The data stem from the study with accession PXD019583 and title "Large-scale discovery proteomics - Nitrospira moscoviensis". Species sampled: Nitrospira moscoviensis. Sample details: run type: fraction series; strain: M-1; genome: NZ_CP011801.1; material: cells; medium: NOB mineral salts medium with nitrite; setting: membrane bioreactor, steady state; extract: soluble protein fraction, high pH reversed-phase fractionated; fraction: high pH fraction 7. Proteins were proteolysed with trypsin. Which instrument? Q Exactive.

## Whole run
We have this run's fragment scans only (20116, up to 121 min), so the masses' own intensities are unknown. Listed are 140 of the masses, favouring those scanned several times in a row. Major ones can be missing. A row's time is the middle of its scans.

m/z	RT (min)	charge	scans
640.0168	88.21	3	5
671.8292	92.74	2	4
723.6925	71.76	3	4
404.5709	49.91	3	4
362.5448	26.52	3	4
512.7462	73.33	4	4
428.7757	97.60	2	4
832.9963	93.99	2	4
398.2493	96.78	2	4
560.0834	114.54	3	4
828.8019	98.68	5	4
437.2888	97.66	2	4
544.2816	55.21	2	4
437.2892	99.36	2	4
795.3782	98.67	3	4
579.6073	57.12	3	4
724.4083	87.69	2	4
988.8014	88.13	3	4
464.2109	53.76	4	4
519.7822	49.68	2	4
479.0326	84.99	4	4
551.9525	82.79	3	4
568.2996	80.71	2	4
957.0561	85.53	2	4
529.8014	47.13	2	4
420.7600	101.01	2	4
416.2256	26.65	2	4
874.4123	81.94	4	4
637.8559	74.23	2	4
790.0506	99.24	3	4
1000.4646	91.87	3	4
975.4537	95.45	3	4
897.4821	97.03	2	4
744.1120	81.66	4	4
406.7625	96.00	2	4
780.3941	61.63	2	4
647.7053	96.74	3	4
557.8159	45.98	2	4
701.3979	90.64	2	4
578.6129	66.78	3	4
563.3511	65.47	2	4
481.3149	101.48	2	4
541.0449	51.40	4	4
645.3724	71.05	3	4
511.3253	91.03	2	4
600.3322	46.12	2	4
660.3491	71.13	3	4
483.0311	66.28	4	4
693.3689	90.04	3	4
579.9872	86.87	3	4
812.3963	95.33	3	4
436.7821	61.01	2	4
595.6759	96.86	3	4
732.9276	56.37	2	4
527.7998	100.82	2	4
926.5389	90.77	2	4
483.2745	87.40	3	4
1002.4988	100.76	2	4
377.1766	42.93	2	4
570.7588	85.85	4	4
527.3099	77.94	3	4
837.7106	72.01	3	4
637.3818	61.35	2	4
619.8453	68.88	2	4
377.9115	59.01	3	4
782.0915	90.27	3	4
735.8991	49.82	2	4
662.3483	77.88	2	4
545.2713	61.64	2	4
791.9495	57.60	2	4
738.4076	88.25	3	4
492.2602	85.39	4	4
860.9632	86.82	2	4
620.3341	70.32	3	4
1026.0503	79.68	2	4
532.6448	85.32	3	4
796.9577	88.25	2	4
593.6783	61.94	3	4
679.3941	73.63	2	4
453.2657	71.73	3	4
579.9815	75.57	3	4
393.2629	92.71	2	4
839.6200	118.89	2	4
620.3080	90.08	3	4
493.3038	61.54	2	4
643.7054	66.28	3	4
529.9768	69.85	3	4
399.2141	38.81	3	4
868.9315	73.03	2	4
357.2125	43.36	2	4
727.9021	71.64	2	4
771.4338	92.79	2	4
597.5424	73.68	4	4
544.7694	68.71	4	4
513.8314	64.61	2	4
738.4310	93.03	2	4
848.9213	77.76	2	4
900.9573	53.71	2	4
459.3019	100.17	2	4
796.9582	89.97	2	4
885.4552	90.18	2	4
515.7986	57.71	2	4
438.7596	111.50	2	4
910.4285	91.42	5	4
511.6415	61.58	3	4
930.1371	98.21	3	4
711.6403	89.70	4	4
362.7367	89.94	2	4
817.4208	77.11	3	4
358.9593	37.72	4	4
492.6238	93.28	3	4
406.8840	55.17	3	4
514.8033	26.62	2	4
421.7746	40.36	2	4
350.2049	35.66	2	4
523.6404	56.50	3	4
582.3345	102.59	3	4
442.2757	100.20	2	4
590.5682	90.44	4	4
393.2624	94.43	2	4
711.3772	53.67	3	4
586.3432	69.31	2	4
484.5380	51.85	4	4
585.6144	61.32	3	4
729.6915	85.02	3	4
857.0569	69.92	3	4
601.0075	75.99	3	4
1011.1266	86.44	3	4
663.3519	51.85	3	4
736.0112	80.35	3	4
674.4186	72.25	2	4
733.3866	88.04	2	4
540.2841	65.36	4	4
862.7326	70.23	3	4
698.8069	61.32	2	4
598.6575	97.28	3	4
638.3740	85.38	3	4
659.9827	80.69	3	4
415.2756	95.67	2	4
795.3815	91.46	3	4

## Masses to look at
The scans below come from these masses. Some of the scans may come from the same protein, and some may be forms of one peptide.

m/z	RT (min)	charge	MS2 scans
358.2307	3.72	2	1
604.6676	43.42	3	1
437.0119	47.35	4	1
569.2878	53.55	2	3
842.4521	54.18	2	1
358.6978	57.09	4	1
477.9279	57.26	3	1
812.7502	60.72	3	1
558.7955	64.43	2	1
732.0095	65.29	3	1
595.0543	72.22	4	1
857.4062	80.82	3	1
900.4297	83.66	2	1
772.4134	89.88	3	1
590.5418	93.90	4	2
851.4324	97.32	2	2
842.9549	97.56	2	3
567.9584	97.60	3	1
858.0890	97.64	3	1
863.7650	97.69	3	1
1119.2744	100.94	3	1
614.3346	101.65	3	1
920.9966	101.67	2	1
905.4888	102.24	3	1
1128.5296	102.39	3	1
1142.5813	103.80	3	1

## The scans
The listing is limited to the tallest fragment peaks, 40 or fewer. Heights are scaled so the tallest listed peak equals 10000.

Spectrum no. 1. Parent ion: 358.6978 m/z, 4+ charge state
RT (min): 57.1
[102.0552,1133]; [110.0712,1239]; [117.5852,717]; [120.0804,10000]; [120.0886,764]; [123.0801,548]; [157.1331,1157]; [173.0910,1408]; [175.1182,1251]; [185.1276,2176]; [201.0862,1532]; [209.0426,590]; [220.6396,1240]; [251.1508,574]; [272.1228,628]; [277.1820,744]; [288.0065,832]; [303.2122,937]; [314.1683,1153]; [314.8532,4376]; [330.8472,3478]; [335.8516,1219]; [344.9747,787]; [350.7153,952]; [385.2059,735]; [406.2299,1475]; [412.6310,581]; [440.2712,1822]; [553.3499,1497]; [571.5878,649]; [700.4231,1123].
Hits:
* LAEAFAEFLHKR [high]
What each peak is: 120.0804 -> F immonium; 185.1276 -> b(2); 440.2712 -> y(3); 201.0862 -> internal AE; 553.3499 -> y(4); 406.2299 -> y(6)-H2O++; 173.0910 -> internal AE-CO; 175.1182 -> y(1); 220.6396 -> y(3)++; 110.0712 -> H immonium; 157.1331 -> a(2); 314.1683 -> b(3); 102.0552 -> E immonium; 700.4231 -> y(5); 350.7153 -> y(5)++; 303.2122 -> y(2); 277.1820 -> y(4)++; 385.2059 -> b(4); 272.1228 -> internal AEA; 251.1508 -> internal LH

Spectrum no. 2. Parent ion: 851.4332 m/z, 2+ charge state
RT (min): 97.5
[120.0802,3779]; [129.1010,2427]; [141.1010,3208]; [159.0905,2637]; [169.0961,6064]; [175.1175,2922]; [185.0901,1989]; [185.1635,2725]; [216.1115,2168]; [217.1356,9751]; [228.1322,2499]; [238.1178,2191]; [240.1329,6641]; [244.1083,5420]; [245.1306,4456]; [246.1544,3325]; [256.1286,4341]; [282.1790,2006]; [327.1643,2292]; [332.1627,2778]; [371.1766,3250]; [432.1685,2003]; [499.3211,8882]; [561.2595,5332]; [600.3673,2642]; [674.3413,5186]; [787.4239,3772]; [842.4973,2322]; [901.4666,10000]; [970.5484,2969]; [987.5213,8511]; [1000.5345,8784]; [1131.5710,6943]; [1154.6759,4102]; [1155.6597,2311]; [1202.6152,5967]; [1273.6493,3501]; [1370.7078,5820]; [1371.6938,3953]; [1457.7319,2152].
Hits:
* MLSPAAMVNLIGEEAR [high]
What each peak is: 901.4666 -> y(8); 217.1356 -> a(2); 1000.5345 -> y(9); 1131.5710 -> y(10); 240.1329 -> internal PAA; 169.0961 -> internal PA; 1202.6152 -> y(11); 1370.7078 -> y(13); 561.2595 -> y(5); 674.3413 -> y(6); 245.1306 -> b(2); 256.1286 -> internal SPA; 787.4239 -> y(7); 1273.6493 -> y(12); 246.1544 -> y(2); 141.1010 -> internal PA-CO; 175.1175 -> y(1); 332.1627 -> b(3); 228.1322 -> internal NL; 327.1643 -> internal SPAA; 238.1178 -> internal SPA-H2O; 1457.7319 -> y(14); 185.0901 -> internal SP

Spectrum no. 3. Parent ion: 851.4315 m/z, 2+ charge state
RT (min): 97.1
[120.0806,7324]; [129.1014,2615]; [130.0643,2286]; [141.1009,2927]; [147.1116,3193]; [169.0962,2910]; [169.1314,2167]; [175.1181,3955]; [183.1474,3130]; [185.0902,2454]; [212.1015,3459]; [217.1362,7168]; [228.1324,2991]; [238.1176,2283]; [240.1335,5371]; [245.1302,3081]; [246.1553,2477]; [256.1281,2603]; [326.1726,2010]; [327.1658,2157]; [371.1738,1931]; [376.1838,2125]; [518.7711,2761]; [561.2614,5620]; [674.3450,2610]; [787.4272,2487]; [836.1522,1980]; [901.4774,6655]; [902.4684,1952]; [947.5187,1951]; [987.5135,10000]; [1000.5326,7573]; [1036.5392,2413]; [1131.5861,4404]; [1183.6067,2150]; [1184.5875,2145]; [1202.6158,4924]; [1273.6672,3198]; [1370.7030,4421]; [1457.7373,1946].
The same precursor as scan 2 and at about the same time. The peaks in common include that scan's y(7), y(8), y(9), y(10), y(11), y(12), y(13) and y(14).
Hits:
* MLSPAAMVNLIGEEAR [high]
What each peak is: 1000.5326 -> y(9); 217.1362 -> a(2); 901.4774 -> y(8); 561.2614 -> y(5); 240.1335 -> internal PAA; 1202.6158 -> y(11); 1370.7030 -> y(13); 1131.5861 -> y(10); 175.1181 -> y(1); 1273.6672 -> y(12); 245.1302 -> b(2); 228.1324 -> internal NL; 141.1009 -> internal PA-CO; 169.0962 -> internal PA; 674.3450 -> y(6); 256.1281 -> internal SPA; 787.4272 -> y(7); 246.1553 -> y(2); 185.0902 -> internal SP; 238.1176 -> internal SPA-H2O; 327.1658 -> internal SPAA; 1457.7373 -> y(14); 371.1738 -> internal PAAM

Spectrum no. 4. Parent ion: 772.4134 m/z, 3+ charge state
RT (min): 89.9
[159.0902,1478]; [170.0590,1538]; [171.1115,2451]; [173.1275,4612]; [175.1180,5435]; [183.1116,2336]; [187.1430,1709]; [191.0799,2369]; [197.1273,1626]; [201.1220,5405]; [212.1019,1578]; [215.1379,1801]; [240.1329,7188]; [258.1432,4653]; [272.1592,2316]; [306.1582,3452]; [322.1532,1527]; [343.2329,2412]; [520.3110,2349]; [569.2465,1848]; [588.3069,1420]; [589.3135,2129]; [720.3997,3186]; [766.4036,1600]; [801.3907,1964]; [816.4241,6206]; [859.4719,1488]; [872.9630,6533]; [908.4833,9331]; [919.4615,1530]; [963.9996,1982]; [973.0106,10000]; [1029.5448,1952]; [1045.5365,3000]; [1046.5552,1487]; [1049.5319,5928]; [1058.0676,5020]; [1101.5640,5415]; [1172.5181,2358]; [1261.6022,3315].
Hits:
* LSGLEALTIRPDSNFINIGER [high]
What each peak is: 973.0106 -> y(17)++; 908.4833 -> y(16)++; 240.1329 -> b(3)-H2O; 872.9630 -> y(15)++; 816.4241 -> y(14)++; 1049.5319 -> y(9); 175.1180 -> y(1); 1101.5640 -> y(20)++; 201.1220 -> b(2); 258.1432 -> b(3); 173.1275 -> a(2); 1261.6022 -> y(11); 171.1115 -> internal GL; 183.1116 -> b(2)-H2O; 963.9996 -> y(17)-H2O++; 1029.5448 -> y(18)++; 215.1379 -> internal LT; 187.1430 -> internal LT-CO; 197.1273 -> internal LT-H2O; 766.4036 -> parent-H2O+++; 588.3069 -> y(5)

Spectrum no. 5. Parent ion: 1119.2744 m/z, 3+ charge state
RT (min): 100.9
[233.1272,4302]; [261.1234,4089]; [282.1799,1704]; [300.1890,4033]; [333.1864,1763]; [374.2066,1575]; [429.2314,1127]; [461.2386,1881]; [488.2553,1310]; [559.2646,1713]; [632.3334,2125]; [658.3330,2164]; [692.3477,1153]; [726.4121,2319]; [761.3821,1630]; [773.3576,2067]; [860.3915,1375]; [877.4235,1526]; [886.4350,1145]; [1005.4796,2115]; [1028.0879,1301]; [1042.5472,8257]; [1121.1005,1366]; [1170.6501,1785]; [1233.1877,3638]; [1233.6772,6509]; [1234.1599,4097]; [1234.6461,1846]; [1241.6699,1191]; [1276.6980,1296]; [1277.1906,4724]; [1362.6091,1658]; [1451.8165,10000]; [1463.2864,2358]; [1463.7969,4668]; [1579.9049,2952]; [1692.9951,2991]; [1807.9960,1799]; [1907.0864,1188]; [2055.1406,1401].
Hits:
* TVVEPYLSPQWFVDIKPLAKPAIEAVETGR isolated at M+2 [high]
What each peak is: 1451.8165 -> y(14); 1042.5472 -> y(10); 1277.1906 -> y(23)++ isotope; 1463.7969 -> y(26)++ isotope; 233.1272 -> internal PY-CO; 261.1234 -> internal PY; 300.1890 -> b(3); 1233.1877 -> y(22)++; 1692.9951 -> y(16); 1579.9049 -> y(15); 1463.2864 -> y(26)++; 726.4121 -> y(14)++; 658.3330 -> internal PQWFV; 632.3334 -> y(6); 773.3576 -> internal PQWFVD; 461.2386 -> internal PYLS; 1807.9960 -> y(17); 1170.6501 -> y(11); 333.1864 -> y(3); 559.2646 -> internal PQWF; 282.1799 -> b(3)-H2O; 761.3821 -> y(7); 374.2066 -> internal PYL; 1276.6980 -> y(23)++; 1241.6699 -> y(12); 1907.0864 -> y(18); 429.2314 -> b(4)

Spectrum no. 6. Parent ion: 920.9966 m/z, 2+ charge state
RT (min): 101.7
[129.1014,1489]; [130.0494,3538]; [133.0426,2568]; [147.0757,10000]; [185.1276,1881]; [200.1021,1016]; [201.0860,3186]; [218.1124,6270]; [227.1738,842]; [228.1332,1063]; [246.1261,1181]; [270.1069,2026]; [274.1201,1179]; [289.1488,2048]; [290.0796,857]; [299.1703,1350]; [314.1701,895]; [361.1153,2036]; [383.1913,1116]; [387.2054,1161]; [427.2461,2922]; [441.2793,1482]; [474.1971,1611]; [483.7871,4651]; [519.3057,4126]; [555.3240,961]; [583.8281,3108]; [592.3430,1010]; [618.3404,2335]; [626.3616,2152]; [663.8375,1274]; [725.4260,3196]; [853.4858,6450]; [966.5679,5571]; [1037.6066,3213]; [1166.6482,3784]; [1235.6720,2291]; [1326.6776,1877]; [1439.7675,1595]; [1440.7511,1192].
Hits:
* KGAALNAVQIAEC(+57.02)LIAAQ [high]
What each peak is: 147.0757 -> y(1); 853.4858 -> b(9); 218.1124 -> y(2); 966.5679 -> b(10); 483.7871 -> b(10)++; 519.3057 -> b(11)++; 1166.6482 -> b(12); 130.0494 -> y(1)-NH3; 1037.6066 -> b(11); 725.4260 -> b(8); 201.0860 -> y(2)-NH3; 583.8281 -> b(12)++; 427.2461 -> b(9)++; 133.0426 -> C(cam) immonium; 626.3616 -> b(7); 289.1488 -> y(3); 361.1153 -> internal AEC(+57.02); 185.1276 -> internal AL; 1326.6776 -> b(13); 474.1971 -> internal IAEC(+57.02); 1439.7675 -> b(14); 441.2793 -> b(5); 299.1703 -> internal ALN; 663.8375 -> b(13)++; 246.1261 -> internal C(+57.02)L-CO; 274.1201 -> internal C(+57.02)L; 387.2054 -> internal C(+57.02)LI; 228.1332 -> internal LN; 200.1021 -> y(2)-H2O; 555.3240 -> b(6); 314.1701 -> internal IAE; 290.0796 -> internal EC(+57.02); 227.1738 -> internal LI

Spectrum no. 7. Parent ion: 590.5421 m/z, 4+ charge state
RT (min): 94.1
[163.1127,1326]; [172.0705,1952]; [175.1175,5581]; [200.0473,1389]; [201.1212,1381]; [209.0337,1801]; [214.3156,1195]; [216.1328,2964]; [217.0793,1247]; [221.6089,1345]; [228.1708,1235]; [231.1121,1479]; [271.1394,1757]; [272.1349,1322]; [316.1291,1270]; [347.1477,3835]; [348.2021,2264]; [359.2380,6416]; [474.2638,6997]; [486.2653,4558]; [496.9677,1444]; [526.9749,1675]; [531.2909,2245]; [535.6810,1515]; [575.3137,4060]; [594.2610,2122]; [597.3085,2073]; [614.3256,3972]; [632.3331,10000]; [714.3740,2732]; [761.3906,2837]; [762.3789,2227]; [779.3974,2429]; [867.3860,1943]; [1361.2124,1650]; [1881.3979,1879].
Hits:
* SKGNVIDPLHMMEQFGTDALR [high]
What each peak is: 632.3331 -> y(6); 474.2638 -> y(4); 359.2380 -> y(3); 175.1175 -> y(1); 486.2653 -> b(5); 575.3137 -> y(5); 614.3256 -> y(6)-H2O; 216.1328 -> b(2); 761.3906 -> y(7)-H2O; 714.3740 -> b(7); 779.3974 -> y(7); 348.2021 -> internal PLH; 531.2909 -> b(10)++; 762.3789 -> y(7)-NH3; 172.0705 -> internal GN; 271.1394 -> internal GNV; 217.0793 -> internal TD

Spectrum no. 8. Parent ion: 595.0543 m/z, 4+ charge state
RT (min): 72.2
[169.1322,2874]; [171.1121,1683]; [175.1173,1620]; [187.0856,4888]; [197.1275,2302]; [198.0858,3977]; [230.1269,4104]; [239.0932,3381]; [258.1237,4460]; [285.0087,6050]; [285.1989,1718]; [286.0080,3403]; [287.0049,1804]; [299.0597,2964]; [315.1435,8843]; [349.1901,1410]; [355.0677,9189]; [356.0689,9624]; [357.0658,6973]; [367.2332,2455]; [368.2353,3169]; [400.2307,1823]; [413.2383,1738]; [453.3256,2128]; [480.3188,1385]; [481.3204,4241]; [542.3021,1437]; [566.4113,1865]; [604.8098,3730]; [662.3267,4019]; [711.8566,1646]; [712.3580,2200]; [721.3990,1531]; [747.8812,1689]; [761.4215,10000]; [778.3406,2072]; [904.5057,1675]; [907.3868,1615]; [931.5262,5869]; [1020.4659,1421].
Hits:
* AGHLGATLYAVDAASYFSRPGPR [low]
What each peak is: 662.3267 -> y(12)++; 604.8098 -> y(11)++; 712.3580 -> y(13)++ isotope; 711.8566 -> y(13)++; 175.1173 -> y(1); 721.3990 -> b(8)
Likely interfering peptide: AWGLPTTIMAK, 2+, precursor 594.82. Ions: 258.1237 -> b(2); 315.1435 -> b(3); 349.1901 -> y(3); 761.4215 -> y(7); 931.5262 -> y(9)

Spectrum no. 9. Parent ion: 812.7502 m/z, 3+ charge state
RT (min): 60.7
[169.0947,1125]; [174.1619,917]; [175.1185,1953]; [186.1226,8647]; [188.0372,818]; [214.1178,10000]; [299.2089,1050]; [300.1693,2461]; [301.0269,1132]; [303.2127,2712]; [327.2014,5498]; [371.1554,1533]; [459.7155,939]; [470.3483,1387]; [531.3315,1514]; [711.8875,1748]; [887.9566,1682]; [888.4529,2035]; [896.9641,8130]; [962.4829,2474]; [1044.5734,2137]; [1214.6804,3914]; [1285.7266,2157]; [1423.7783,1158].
Hits:
* NVLWMPGTDHAGIATQNVVEKR [high]
What each peak is: 214.1178 -> b(2); 186.1226 -> a(2); 896.9641 -> y(17)++; 327.2014 -> b(3); 1214.6804 -> y(11); 303.2127 -> y(2); 962.4829 -> y(18)++; 300.1693 -> internal LW; 1285.7266 -> y(12); 1044.5734 -> y(9); 888.4529 -> y(17)-NH3++; 175.1185 -> y(1); 711.8875 -> y(13)++; 887.9566 -> y(17)-H2O++; 371.1554 -> internal PGTD; 299.2089 -> a(3)

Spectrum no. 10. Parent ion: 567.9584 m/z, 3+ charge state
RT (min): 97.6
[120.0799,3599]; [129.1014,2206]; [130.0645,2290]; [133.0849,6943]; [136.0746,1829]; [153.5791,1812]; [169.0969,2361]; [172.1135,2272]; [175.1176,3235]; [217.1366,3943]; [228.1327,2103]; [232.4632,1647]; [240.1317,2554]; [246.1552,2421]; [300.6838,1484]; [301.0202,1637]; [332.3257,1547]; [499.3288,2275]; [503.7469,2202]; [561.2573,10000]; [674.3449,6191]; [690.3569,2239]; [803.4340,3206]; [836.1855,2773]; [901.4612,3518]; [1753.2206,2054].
Same neutral mass as scan 2, in a different charge state and at about the same time. Shared peaks include that scan's y(1), y(2), y(5), y(6) and y(8).
Hits:
* MLSPAAMVNLIGEEAR [fairly high]
What each peak is: 561.2573 -> y(5); 674.3449 -> y(6); 217.1366 -> a(2); 901.4612 -> y(8); 175.1176 -> y(1); 240.1317 -> internal PAA; 246.1552 -> y(2)

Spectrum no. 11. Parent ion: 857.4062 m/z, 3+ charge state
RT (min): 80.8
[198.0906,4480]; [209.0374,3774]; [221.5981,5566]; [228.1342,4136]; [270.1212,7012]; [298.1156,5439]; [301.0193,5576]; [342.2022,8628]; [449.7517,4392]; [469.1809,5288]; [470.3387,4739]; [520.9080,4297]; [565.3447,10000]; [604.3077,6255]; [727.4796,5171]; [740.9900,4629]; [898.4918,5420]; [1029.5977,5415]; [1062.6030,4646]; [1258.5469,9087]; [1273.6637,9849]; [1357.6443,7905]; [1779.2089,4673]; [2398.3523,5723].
Hits:
* EWAQNGWLNIVGGC(+57.02)C(+57.02)GTTPAHIK isolated at M+1 [low]
What each peak is: 565.3447 -> y(5); 1258.5469 -> y(12); 1357.6443 -> y(13); 298.1156 -> b(2)-H2O

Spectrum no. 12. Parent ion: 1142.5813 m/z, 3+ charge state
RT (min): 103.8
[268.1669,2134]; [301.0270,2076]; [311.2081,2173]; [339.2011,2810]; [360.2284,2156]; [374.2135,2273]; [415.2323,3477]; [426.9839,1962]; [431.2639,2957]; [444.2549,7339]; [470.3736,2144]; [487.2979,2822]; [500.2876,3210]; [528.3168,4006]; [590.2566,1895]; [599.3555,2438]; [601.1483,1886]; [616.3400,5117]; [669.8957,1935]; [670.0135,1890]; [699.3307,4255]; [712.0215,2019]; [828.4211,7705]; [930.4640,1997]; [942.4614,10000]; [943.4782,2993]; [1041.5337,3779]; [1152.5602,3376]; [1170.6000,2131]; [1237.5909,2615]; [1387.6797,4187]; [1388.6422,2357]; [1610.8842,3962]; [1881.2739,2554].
Hits:
* VFLASVPGALSASDPLAQELASMQVNPDELAQR isolated at M+1 [fairly high]
What each peak is: 942.4614 -> y(8); 828.4211 -> y(7); 616.3400 -> y(5); 1041.5337 -> y(9); 1152.5602 -> y(10)-NH3; 500.2876 -> b(5)-H2O; 431.2639 -> b(4); 487.2979 -> y(4); 339.2011 -> internal PGAL; 599.3555 -> b(6)-H2O; 374.2135 -> y(3); 360.2284 -> b(3)

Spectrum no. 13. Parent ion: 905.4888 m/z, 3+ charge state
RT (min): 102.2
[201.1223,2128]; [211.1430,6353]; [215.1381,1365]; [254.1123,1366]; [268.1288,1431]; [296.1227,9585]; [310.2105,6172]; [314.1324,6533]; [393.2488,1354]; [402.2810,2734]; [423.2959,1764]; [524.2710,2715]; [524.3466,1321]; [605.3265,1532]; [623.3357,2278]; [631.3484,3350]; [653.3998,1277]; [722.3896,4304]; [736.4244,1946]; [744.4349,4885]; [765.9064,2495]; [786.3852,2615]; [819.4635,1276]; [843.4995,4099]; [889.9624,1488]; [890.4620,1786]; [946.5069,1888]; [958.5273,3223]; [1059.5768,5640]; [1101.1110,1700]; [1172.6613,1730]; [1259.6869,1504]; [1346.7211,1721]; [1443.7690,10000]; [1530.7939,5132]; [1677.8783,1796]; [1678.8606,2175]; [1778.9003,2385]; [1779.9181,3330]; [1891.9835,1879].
Hits:
* SLPSEPLVLTFSPSSLTDVLNDVKR [high]
What each peak is: 1443.7690 -> y(13); 296.1227 -> internal PSE-H2O; 314.1324 -> internal PSE; 211.1430 -> internal LP; 310.2105 -> internal PLV; 1059.5768 -> y(9); 1530.7939 -> y(14); 744.4349 -> y(6); 722.3896 -> y(13)++; 843.4995 -> y(7); 631.3484 -> y(5); 1779.9181 -> y(16) isotope; 958.5273 -> y(8); 402.2810 -> y(3); 524.2710 -> internal PSEPL; 765.9064 -> y(14)++; 1778.9003 -> y(16); 623.3357 -> internal PSEPLV; 201.1223 -> b(2); 946.5069 -> y(17)++; 1891.9835 -> y(17); 1677.8783 -> y(15); 890.4620 -> y(16)++ isotope; 423.2959 -> internal PLVL; 1172.6613 -> y(10); 1346.7211 -> y(12); 1101.1110 -> y(20)++; 1259.6869 -> y(11); 889.9624 -> y(16)++; 215.1381 -> internal LT

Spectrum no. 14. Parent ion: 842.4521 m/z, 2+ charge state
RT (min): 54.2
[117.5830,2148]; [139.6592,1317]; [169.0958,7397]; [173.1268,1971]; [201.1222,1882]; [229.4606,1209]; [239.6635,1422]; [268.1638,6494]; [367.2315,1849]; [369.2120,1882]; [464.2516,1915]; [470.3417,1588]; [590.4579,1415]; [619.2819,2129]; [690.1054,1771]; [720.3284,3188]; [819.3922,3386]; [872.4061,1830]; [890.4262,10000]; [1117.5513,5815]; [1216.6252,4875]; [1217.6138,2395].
Hits:
* VTPAVVNIAVTGGGEGSR [fairly high]
What each peak is: 890.4262 -> y(10); 169.0958 -> internal PA; 268.1638 -> internal PAV; 1117.5513 -> y(12); 1216.6252 -> y(13); 819.3922 -> y(9); 720.3284 -> y(8); 619.2819 -> y(7); 173.1268 -> a(2); 201.1222 -> b(2); 369.2120 -> b(4); 367.2315 -> internal PAVV; 872.4061 -> y(10)-H2O

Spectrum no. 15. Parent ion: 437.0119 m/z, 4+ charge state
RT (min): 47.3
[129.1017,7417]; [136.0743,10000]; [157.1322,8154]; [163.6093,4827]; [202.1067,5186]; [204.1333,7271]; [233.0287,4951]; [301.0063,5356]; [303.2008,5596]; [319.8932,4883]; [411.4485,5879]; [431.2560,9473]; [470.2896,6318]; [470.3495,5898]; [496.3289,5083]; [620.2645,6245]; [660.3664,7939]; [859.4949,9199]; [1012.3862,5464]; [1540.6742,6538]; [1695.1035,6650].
Hits:
* KKPAYTVAILGATGAVGK [fairly high]
What each peak is: 136.0743 -> Y immonium; 431.2560 -> y(5); 859.4949 -> b(8); 660.3664 -> y(8); 129.1017 -> b(2)++; 204.1333 -> y(2); 470.2896 -> y(11)-H2O++; 303.2008 -> y(3)

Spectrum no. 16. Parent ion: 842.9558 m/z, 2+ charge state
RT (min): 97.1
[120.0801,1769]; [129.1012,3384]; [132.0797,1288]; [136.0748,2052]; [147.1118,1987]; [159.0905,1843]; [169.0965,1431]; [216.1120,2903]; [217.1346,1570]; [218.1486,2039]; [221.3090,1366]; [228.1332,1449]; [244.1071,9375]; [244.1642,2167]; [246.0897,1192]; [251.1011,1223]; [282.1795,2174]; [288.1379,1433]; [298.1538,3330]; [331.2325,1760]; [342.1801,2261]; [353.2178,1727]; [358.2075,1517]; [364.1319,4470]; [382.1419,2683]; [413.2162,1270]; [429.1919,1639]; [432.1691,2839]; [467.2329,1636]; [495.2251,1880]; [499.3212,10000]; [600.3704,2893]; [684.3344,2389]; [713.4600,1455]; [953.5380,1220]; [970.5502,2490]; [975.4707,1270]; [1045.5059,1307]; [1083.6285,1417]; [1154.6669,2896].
Hits:
* GWMGVAIQEITPALAK [high]
What each peak is: 499.3212 -> y(5); 244.1071 -> b(2); 129.1012 -> y(1)-H2O; 216.1120 -> a(2); 1154.6669 -> y(11); 600.3704 -> y(6); 432.1691 -> b(4); 970.5502 -> y(9); 282.1795 -> internal PAL; 218.1486 -> y(2); 147.1118 -> y(1); 159.0905 -> W immonium; 331.2325 -> y(3); 353.2178 -> internal PALA; 228.1332 -> internal GVA; 288.1379 -> internal MGV; 169.0965 -> internal PA; 1083.6285 -> y(10)

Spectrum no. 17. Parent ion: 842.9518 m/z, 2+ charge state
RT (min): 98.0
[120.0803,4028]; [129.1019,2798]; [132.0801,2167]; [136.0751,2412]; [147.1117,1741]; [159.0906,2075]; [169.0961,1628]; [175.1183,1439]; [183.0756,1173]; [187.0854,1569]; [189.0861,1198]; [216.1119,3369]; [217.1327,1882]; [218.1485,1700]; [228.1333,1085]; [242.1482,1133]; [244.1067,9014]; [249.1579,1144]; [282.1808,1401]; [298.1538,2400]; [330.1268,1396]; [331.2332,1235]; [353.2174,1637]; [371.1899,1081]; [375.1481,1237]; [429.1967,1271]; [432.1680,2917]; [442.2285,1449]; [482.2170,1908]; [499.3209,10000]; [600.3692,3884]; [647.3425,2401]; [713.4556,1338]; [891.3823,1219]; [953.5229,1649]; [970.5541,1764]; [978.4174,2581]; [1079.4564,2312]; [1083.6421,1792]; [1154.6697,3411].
The same precursor as scan 16. Shared peaks include scan 16's y(1), y(2), y(3), y(5), y(6), y(9), y(10) and y(11).
Hits:
* GWMGVAIQEITPALAK [high]
What each peak is: 499.3209 -> y(5); 244.1067 -> b(2); 600.3692 -> y(6); 1154.6697 -> y(11); 216.1119 -> a(2); 432.1680 -> b(4); 129.1019 -> y(1)-H2O; 159.0906 -> W immonium; 1083.6421 -> y(10); 970.5541 -> y(9); 147.1117 -> y(1); 218.1485 -> y(2); 953.5229 -> y(9)-NH3; 353.2174 -> internal PALA; 169.0961 -> internal PA; 442.2285 -> internal AIQE; 282.1808 -> internal PAL; 713.4556 -> y(7); 375.1481 -> b(3); 331.2332 -> y(3); 242.1482 -> internal IQ; 228.1333 -> internal GVA; 371.1899 -> internal IQE

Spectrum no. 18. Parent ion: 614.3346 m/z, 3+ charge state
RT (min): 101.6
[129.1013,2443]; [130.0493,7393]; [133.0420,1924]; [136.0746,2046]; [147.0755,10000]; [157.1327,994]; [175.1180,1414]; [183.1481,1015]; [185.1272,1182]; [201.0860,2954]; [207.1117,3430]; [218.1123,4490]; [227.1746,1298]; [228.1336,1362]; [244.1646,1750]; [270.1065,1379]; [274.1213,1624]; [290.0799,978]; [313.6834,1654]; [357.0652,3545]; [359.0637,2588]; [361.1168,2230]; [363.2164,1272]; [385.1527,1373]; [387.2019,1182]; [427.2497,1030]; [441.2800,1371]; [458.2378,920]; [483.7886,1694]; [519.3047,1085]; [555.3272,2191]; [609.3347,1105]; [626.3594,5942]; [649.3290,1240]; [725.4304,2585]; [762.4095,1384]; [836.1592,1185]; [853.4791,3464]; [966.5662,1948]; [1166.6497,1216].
Same neutral mass as scan 6, in a different charge state and at about the same time. Recurring here: that scan's b(9), b(9)++, b(10), b(10)++, b(11)++, b(12), y(1) and y(2).
Hits:
* KGAALNAVQIAEC(+57.02)LIAAQ [high]
What each peak is: 147.0755 -> y(1); 130.0493 -> y(1)-NH3; 626.3594 -> b(7); 218.1123 -> y(2); 853.4791 -> b(9); 201.0860 -> y(2)-NH3; 725.4304 -> b(8); 361.1168 -> internal AEC(+57.02); 555.3272 -> b(6); 966.5662 -> b(10); 133.0420 -> C(cam) immonium; 483.7886 -> b(10)++; 313.6834 -> b(7)++; 274.1213 -> internal C(+57.02)L; 441.2800 -> b(5); 228.1336 -> internal LN; 227.1746 -> internal LI; 363.2164 -> b(8)++; 1166.6497 -> b(12); 185.1272 -> internal AL; 387.2019 -> internal C(+57.02)LI; 609.3347 -> b(7)-NH3; 519.3047 -> b(11)++; 427.2497 -> b(9)++; 157.1327 -> internal AL-CO; 290.0799 -> internal EC(+57.02); 458.2378 -> internal C(+57.02)LIA

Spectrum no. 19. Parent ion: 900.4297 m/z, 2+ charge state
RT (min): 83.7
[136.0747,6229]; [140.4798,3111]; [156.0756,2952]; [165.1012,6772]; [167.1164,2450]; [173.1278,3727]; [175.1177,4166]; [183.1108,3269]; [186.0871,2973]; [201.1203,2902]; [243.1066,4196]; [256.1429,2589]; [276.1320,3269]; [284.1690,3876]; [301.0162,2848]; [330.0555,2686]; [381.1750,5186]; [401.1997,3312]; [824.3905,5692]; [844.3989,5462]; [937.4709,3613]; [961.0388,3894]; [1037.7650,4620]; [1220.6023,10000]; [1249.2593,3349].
Hits: unknown

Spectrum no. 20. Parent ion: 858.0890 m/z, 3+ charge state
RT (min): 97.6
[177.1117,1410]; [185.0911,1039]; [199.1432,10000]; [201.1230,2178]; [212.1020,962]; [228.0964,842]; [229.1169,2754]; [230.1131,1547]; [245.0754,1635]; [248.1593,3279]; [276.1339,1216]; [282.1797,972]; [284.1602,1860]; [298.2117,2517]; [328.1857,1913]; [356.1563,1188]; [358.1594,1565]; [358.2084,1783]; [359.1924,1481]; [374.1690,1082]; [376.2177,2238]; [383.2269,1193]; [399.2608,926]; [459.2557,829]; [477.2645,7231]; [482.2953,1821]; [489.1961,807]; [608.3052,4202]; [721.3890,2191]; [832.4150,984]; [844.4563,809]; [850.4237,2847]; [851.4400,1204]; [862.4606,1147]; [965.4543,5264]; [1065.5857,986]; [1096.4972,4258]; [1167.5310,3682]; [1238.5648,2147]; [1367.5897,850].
Hits:
* VVVTTFQSVSGTGAAAMDELMTQTK [high]
What each peak is: 199.1432 -> b(2); 477.2645 -> y(4); 965.4543 -> y(8); 1096.4972 -> y(9); 608.3052 -> y(5); 1167.5310 -> y(10); 248.1593 -> y(2); 850.4237 -> y(7); 298.2117 -> b(3); 376.2177 -> y(3); 721.3890 -> y(6); 201.1230 -> internal VT; 1238.5648 -> y(11); 482.2953 -> b(5)-H2O; 358.2084 -> y(3)-H2O; 245.0754 -> internal DE; 358.1594 -> internal DEL; 230.1131 -> internal TQ; 359.1924 -> y(3)-NH3; 276.1339 -> internal FQ; 862.4606 -> b(8); 832.4150 -> y(7)-H2O; 212.1020 -> internal TQ-H2O; 399.2608 -> b(4); 459.2557 -> y(4)-H2O; 844.4563 -> b(8)-H2O; 489.1961 -> internal MDEL

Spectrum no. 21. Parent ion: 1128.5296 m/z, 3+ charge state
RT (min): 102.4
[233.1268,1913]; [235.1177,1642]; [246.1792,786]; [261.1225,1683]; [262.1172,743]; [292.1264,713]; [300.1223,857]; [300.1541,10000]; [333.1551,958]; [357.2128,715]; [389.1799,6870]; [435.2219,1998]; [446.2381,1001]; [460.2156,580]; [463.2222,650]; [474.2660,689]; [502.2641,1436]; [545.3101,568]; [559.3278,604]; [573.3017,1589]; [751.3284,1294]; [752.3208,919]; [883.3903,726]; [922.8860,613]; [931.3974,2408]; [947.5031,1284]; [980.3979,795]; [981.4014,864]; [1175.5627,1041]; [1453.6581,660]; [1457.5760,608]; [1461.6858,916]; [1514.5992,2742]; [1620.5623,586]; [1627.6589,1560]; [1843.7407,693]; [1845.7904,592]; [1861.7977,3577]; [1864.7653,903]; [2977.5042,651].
Hits:
* VEAYPYQIAFNLLPHIGSFNEGGDC(+57.02)SEEVK [fairly high]
What each peak is: 300.1541 -> b(3); 389.1799 -> internal PYQ; 1861.7977 -> y(17); 1514.5992 -> y(14); 931.3974 -> y(17)++; 435.2219 -> a(4); 233.1268 -> internal YP-CO; 261.1225 -> internal YP; 235.1177 -> internal PH; 573.3017 -> internal PYQIA; 1627.6589 -> y(15); 502.2641 -> internal PYQI; 751.3284 -> y(6); 446.2381 -> internal IAFN; 333.1551 -> internal AFN; 981.4014 -> y(9) isotope; 980.3979 -> y(9); 246.1792 -> y(2); 262.1172 -> internal FN; 357.2128 -> y(3)-H2O; 292.1264 -> internal YQ; 463.2222 -> b(4); 922.8860 -> y(17)-NH3++; 1457.5760 -> y(13)

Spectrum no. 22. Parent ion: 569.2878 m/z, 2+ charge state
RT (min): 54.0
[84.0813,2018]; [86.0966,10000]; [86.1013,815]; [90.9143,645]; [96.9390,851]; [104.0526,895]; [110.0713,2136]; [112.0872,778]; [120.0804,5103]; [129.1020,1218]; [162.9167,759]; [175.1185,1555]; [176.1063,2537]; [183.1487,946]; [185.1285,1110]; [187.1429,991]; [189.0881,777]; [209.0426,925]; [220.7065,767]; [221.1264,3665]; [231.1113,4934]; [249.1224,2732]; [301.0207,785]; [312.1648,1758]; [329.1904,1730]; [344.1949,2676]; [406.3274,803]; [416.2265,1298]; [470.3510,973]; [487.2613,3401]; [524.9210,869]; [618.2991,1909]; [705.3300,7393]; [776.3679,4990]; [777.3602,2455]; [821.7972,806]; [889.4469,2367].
Hits:
* FTLASMASPGR [high]
What each peak is: 86.0966 -> L/I immonium; 705.3300 -> y(7); 120.0804 -> F immonium; 776.3679 -> y(8); 231.1113 -> b(2)-H2O; 221.1264 -> a(2); 487.2613 -> y(5); 249.1224 -> b(2); 344.1949 -> b(3)-H2O; 889.4469 -> y(9); 618.2991 -> y(6); 312.1648 -> y(3)-NH3; 329.1904 -> y(3); 175.1185 -> y(1); 416.2265 -> y(4); 185.1285 -> internal LA; 104.0526 -> M immonium; 112.0872 -> R-NH3 immonium

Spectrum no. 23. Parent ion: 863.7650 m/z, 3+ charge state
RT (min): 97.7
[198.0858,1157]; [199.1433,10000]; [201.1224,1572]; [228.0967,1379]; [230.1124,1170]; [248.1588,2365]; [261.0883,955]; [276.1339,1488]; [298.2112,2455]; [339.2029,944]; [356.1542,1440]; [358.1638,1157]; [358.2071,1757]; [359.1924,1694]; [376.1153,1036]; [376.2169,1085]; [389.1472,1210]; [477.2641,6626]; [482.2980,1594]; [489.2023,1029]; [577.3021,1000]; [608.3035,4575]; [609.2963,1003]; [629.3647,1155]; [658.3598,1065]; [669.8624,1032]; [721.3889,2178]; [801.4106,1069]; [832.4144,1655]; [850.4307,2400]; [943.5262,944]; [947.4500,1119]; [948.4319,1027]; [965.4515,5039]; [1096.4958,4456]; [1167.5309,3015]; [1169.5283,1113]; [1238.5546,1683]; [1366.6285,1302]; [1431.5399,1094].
Hits:
* VVVTTFQSVSGTGAAAM(+15.99)DELMTQTK isolated at M+1 [fairly high]
What each peak is: 199.1433 -> b(2); 477.2641 -> y(4); 965.4515 -> y(8); 608.3035 -> y(5); 298.2112 -> b(3); 850.4307 -> y(7); 248.1588 -> y(2); 721.3889 -> y(6); 358.2071 -> y(3)-H2O; 359.1924 -> y(3)-NH3; 832.4144 -> y(7)-H2O; 482.2980 -> b(5)-H2O; 201.1224 -> internal VT; 276.1339 -> internal FQ; 230.1124 -> internal TQ; 629.3647 -> b(6)-H2O; 947.4500 -> y(8)-H2O; 376.2169 -> y(3); 489.2023 -> internal DELM; 948.4319 -> y(8)-NH3; 943.5262 -> b(9)-H2O

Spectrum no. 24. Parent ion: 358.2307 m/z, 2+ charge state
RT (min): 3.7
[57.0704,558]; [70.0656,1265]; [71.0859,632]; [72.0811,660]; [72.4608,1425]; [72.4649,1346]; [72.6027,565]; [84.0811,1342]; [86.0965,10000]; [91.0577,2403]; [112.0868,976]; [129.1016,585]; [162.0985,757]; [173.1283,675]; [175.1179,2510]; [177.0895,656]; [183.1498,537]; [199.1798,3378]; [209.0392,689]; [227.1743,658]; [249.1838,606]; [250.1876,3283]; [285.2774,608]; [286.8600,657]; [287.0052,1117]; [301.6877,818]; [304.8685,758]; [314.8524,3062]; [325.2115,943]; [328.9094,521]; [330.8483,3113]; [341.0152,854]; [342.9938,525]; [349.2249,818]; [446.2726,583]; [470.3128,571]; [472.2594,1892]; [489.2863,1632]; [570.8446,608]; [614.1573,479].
Hits: unidentified

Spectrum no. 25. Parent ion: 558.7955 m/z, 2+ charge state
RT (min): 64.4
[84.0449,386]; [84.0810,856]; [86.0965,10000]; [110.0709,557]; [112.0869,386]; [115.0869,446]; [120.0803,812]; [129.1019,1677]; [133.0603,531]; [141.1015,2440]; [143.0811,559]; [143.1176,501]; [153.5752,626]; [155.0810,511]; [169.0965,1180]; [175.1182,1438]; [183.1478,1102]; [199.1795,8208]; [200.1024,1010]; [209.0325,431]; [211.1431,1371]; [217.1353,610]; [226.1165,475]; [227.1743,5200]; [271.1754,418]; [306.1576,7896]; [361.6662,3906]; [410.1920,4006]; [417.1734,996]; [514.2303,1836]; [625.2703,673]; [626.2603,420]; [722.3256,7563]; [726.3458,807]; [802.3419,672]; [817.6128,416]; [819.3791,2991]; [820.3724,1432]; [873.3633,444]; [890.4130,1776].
Hits:
* LLAPPGFDMR [high]
What each peak is: 86.0965 -> L/I immonium; 199.1795 -> a(2); 306.1576 -> y(2); 722.3256 -> y(6); 227.1743 -> b(2); 410.1920 -> y(7)++; 361.6662 -> y(6)++; 819.3791 -> y(7); 141.1015 -> internal AP-CO; 514.2303 -> internal PPGFD; 890.4130 -> y(8); 175.1182 -> y(1); 169.0965 -> internal AP; 417.1734 -> internal PGFD; 120.0803 -> F immonium; 625.2703 -> y(5); 155.0810 -> internal PG; 112.0869 -> R-NH3 immonium

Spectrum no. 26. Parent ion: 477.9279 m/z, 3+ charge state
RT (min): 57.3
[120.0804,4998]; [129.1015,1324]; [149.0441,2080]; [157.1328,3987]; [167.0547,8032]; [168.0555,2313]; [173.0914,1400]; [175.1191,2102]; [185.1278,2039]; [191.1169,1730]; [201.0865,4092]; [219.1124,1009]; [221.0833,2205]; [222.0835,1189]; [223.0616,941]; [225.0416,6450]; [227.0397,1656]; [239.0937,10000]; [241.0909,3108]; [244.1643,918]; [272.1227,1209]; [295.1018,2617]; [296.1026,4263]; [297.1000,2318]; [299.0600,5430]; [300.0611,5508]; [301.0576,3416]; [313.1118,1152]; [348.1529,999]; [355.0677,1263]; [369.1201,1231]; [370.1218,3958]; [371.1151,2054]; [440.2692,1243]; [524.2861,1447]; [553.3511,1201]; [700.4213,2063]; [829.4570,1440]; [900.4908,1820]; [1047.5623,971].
Same neutral mass as scan 1, in a different charge state and at about the same time. Shared peaks include scan 1's b(2), y(1), y(3), y(4) and y(5).
Hits:
* LAEAFAEFLHKR [high]
What each peak is: 120.0804 -> F immonium; 157.1328 -> a(2); 175.1191 -> y(1); 700.4213 -> y(5); 185.1278 -> b(2); 900.4908 -> y(7); 524.2861 -> y(8)++; 829.4570 -> y(6); 440.2692 -> y(3); 272.1227 -> internal AEA; 553.3511 -> y(4); 348.1529 -> internal EAF; 1047.5623 -> y(8)

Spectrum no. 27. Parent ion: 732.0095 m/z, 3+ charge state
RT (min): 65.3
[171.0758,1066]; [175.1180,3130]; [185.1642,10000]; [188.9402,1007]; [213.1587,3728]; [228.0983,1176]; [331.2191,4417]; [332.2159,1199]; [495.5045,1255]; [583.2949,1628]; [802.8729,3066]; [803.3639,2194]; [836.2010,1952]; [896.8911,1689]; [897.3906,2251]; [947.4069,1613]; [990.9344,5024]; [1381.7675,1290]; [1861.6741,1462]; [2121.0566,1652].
Hits: unknown

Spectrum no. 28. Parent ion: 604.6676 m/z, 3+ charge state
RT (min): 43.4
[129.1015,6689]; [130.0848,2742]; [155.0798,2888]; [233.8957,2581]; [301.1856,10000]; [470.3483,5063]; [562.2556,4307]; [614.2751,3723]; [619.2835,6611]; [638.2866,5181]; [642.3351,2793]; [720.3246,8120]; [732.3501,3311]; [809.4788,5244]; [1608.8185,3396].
Hits:
* KVTPAVVNIAVTGGGEGSR [low]
What each peak is: 720.3246 -> y(8); 619.2835 -> y(7); 809.4788 -> b(8); 562.2556 -> y(6)

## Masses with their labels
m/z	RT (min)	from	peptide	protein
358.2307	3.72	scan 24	unlabelled	-
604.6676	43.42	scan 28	KVTPAVVNIAVTGGGEGSR (uncertain)	htrA, if the peptide is right
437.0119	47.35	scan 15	KKPAYTVAILGATGAVGK	asd
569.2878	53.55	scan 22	FTLASMASPGR	valS
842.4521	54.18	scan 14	VTPAVVNIAVTGGGEGSR	htrA
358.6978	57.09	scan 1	LAEAFAEFLHKR	metH
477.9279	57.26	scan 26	LAEAFAEFLHKR	metH
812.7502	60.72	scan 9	NVLWMPGTDHAGIATQNVVEKR	valS
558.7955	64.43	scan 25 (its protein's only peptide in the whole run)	LLAPPGFDMR	Uncharacterized protein (A0A0K2G839) (rests on one peptide)
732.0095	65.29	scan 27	unlabelled	-
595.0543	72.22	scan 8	AGHLGATLYAVDAASYFSRPGPR (uncertain)	ABC-type transport system periplasmic binding protein (A0A0K2GAE3), if the peptide is right
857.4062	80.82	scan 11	EWAQNGWLNIVGGC(+57.02)C(+57.02)GTTPAHIK isolated at M+1 (uncertain)	metH, if the peptide is right
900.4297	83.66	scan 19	unlabelled	-
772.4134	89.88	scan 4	LSGLEALTIRPDSNFINIGER	metH
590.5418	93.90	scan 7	SKGNVIDPLHMMEQFGTDALR	valS
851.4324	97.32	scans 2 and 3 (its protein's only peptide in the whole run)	MLSPAAMVNLIGEEAR	purK (rests on one peptide)
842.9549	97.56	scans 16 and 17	GWMGVAIQEITPALAK	htrA
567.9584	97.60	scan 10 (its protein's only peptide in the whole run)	MLSPAAMVNLIGEEAR	purK (rests on one peptide)
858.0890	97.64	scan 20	VVVTTFQSVSGTGAAAMDELMTQTK	asd
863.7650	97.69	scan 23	VVVTTFQSVSGTGAAAM(+15.99)DELMTQTK isolated at M+1	asd
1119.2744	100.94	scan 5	TVVEPYLSPQWFVDIKPLAKPAIEAVETGR isolated at M+2	valS
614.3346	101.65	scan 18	KGAALNAVQIAEC(+57.02)LIAAQ	asd
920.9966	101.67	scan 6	KGAALNAVQIAEC(+57.02)LIAAQ	asd
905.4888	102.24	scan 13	SLPSEPLVLTFSPSSLTDVLNDVKR	ABC-type transport system periplasmic binding protein (A0A0K2GAE3)
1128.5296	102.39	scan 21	VEAYPYQIAFNLLPHIGSFNEGGDC(+57.02)SEEVK	asd
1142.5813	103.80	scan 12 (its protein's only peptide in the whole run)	VFLASVPGALSASDPLAQELASMQVNPDELAQR isolated at M+1	Haemolysin-type calcium binding-related domain-containing protein (A0A0K2G9D8) (rests on one peptide)

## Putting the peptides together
- Scans 1, 4 and 26: 2 peptides of Methionine synthase (metH, A0A0K2GCU2). These scans cover residues 346-366 and 1100-1111 of its 1232 residues. Scan 11 may belong here too.
- Scans 5, 7, 9 and 22: 4 peptides of Valine--tRNA ligase (valS, A0A0K2GDE5). These scans cover residues 77-98, 365-394 and 560-591 of its 913 residues.
- Scans 6, 15, 18, 20, 21 and 23: 4 peptides of Aspartate-semialdehyde dehydrogenase (asd, A0A0K2G9M1). These scans cover residues 4-21, 156-180, 190-219 and 324-341 of its 341 residues.
- Scans 14, 16 and 17: 2 peptides of Putative periplasmic serine endoprotease DegP-like (htrA, A0A0K2GGK4). These scans cover residues 52-69 and 289-304 of its 504 residues. Scan 28 may belong here too.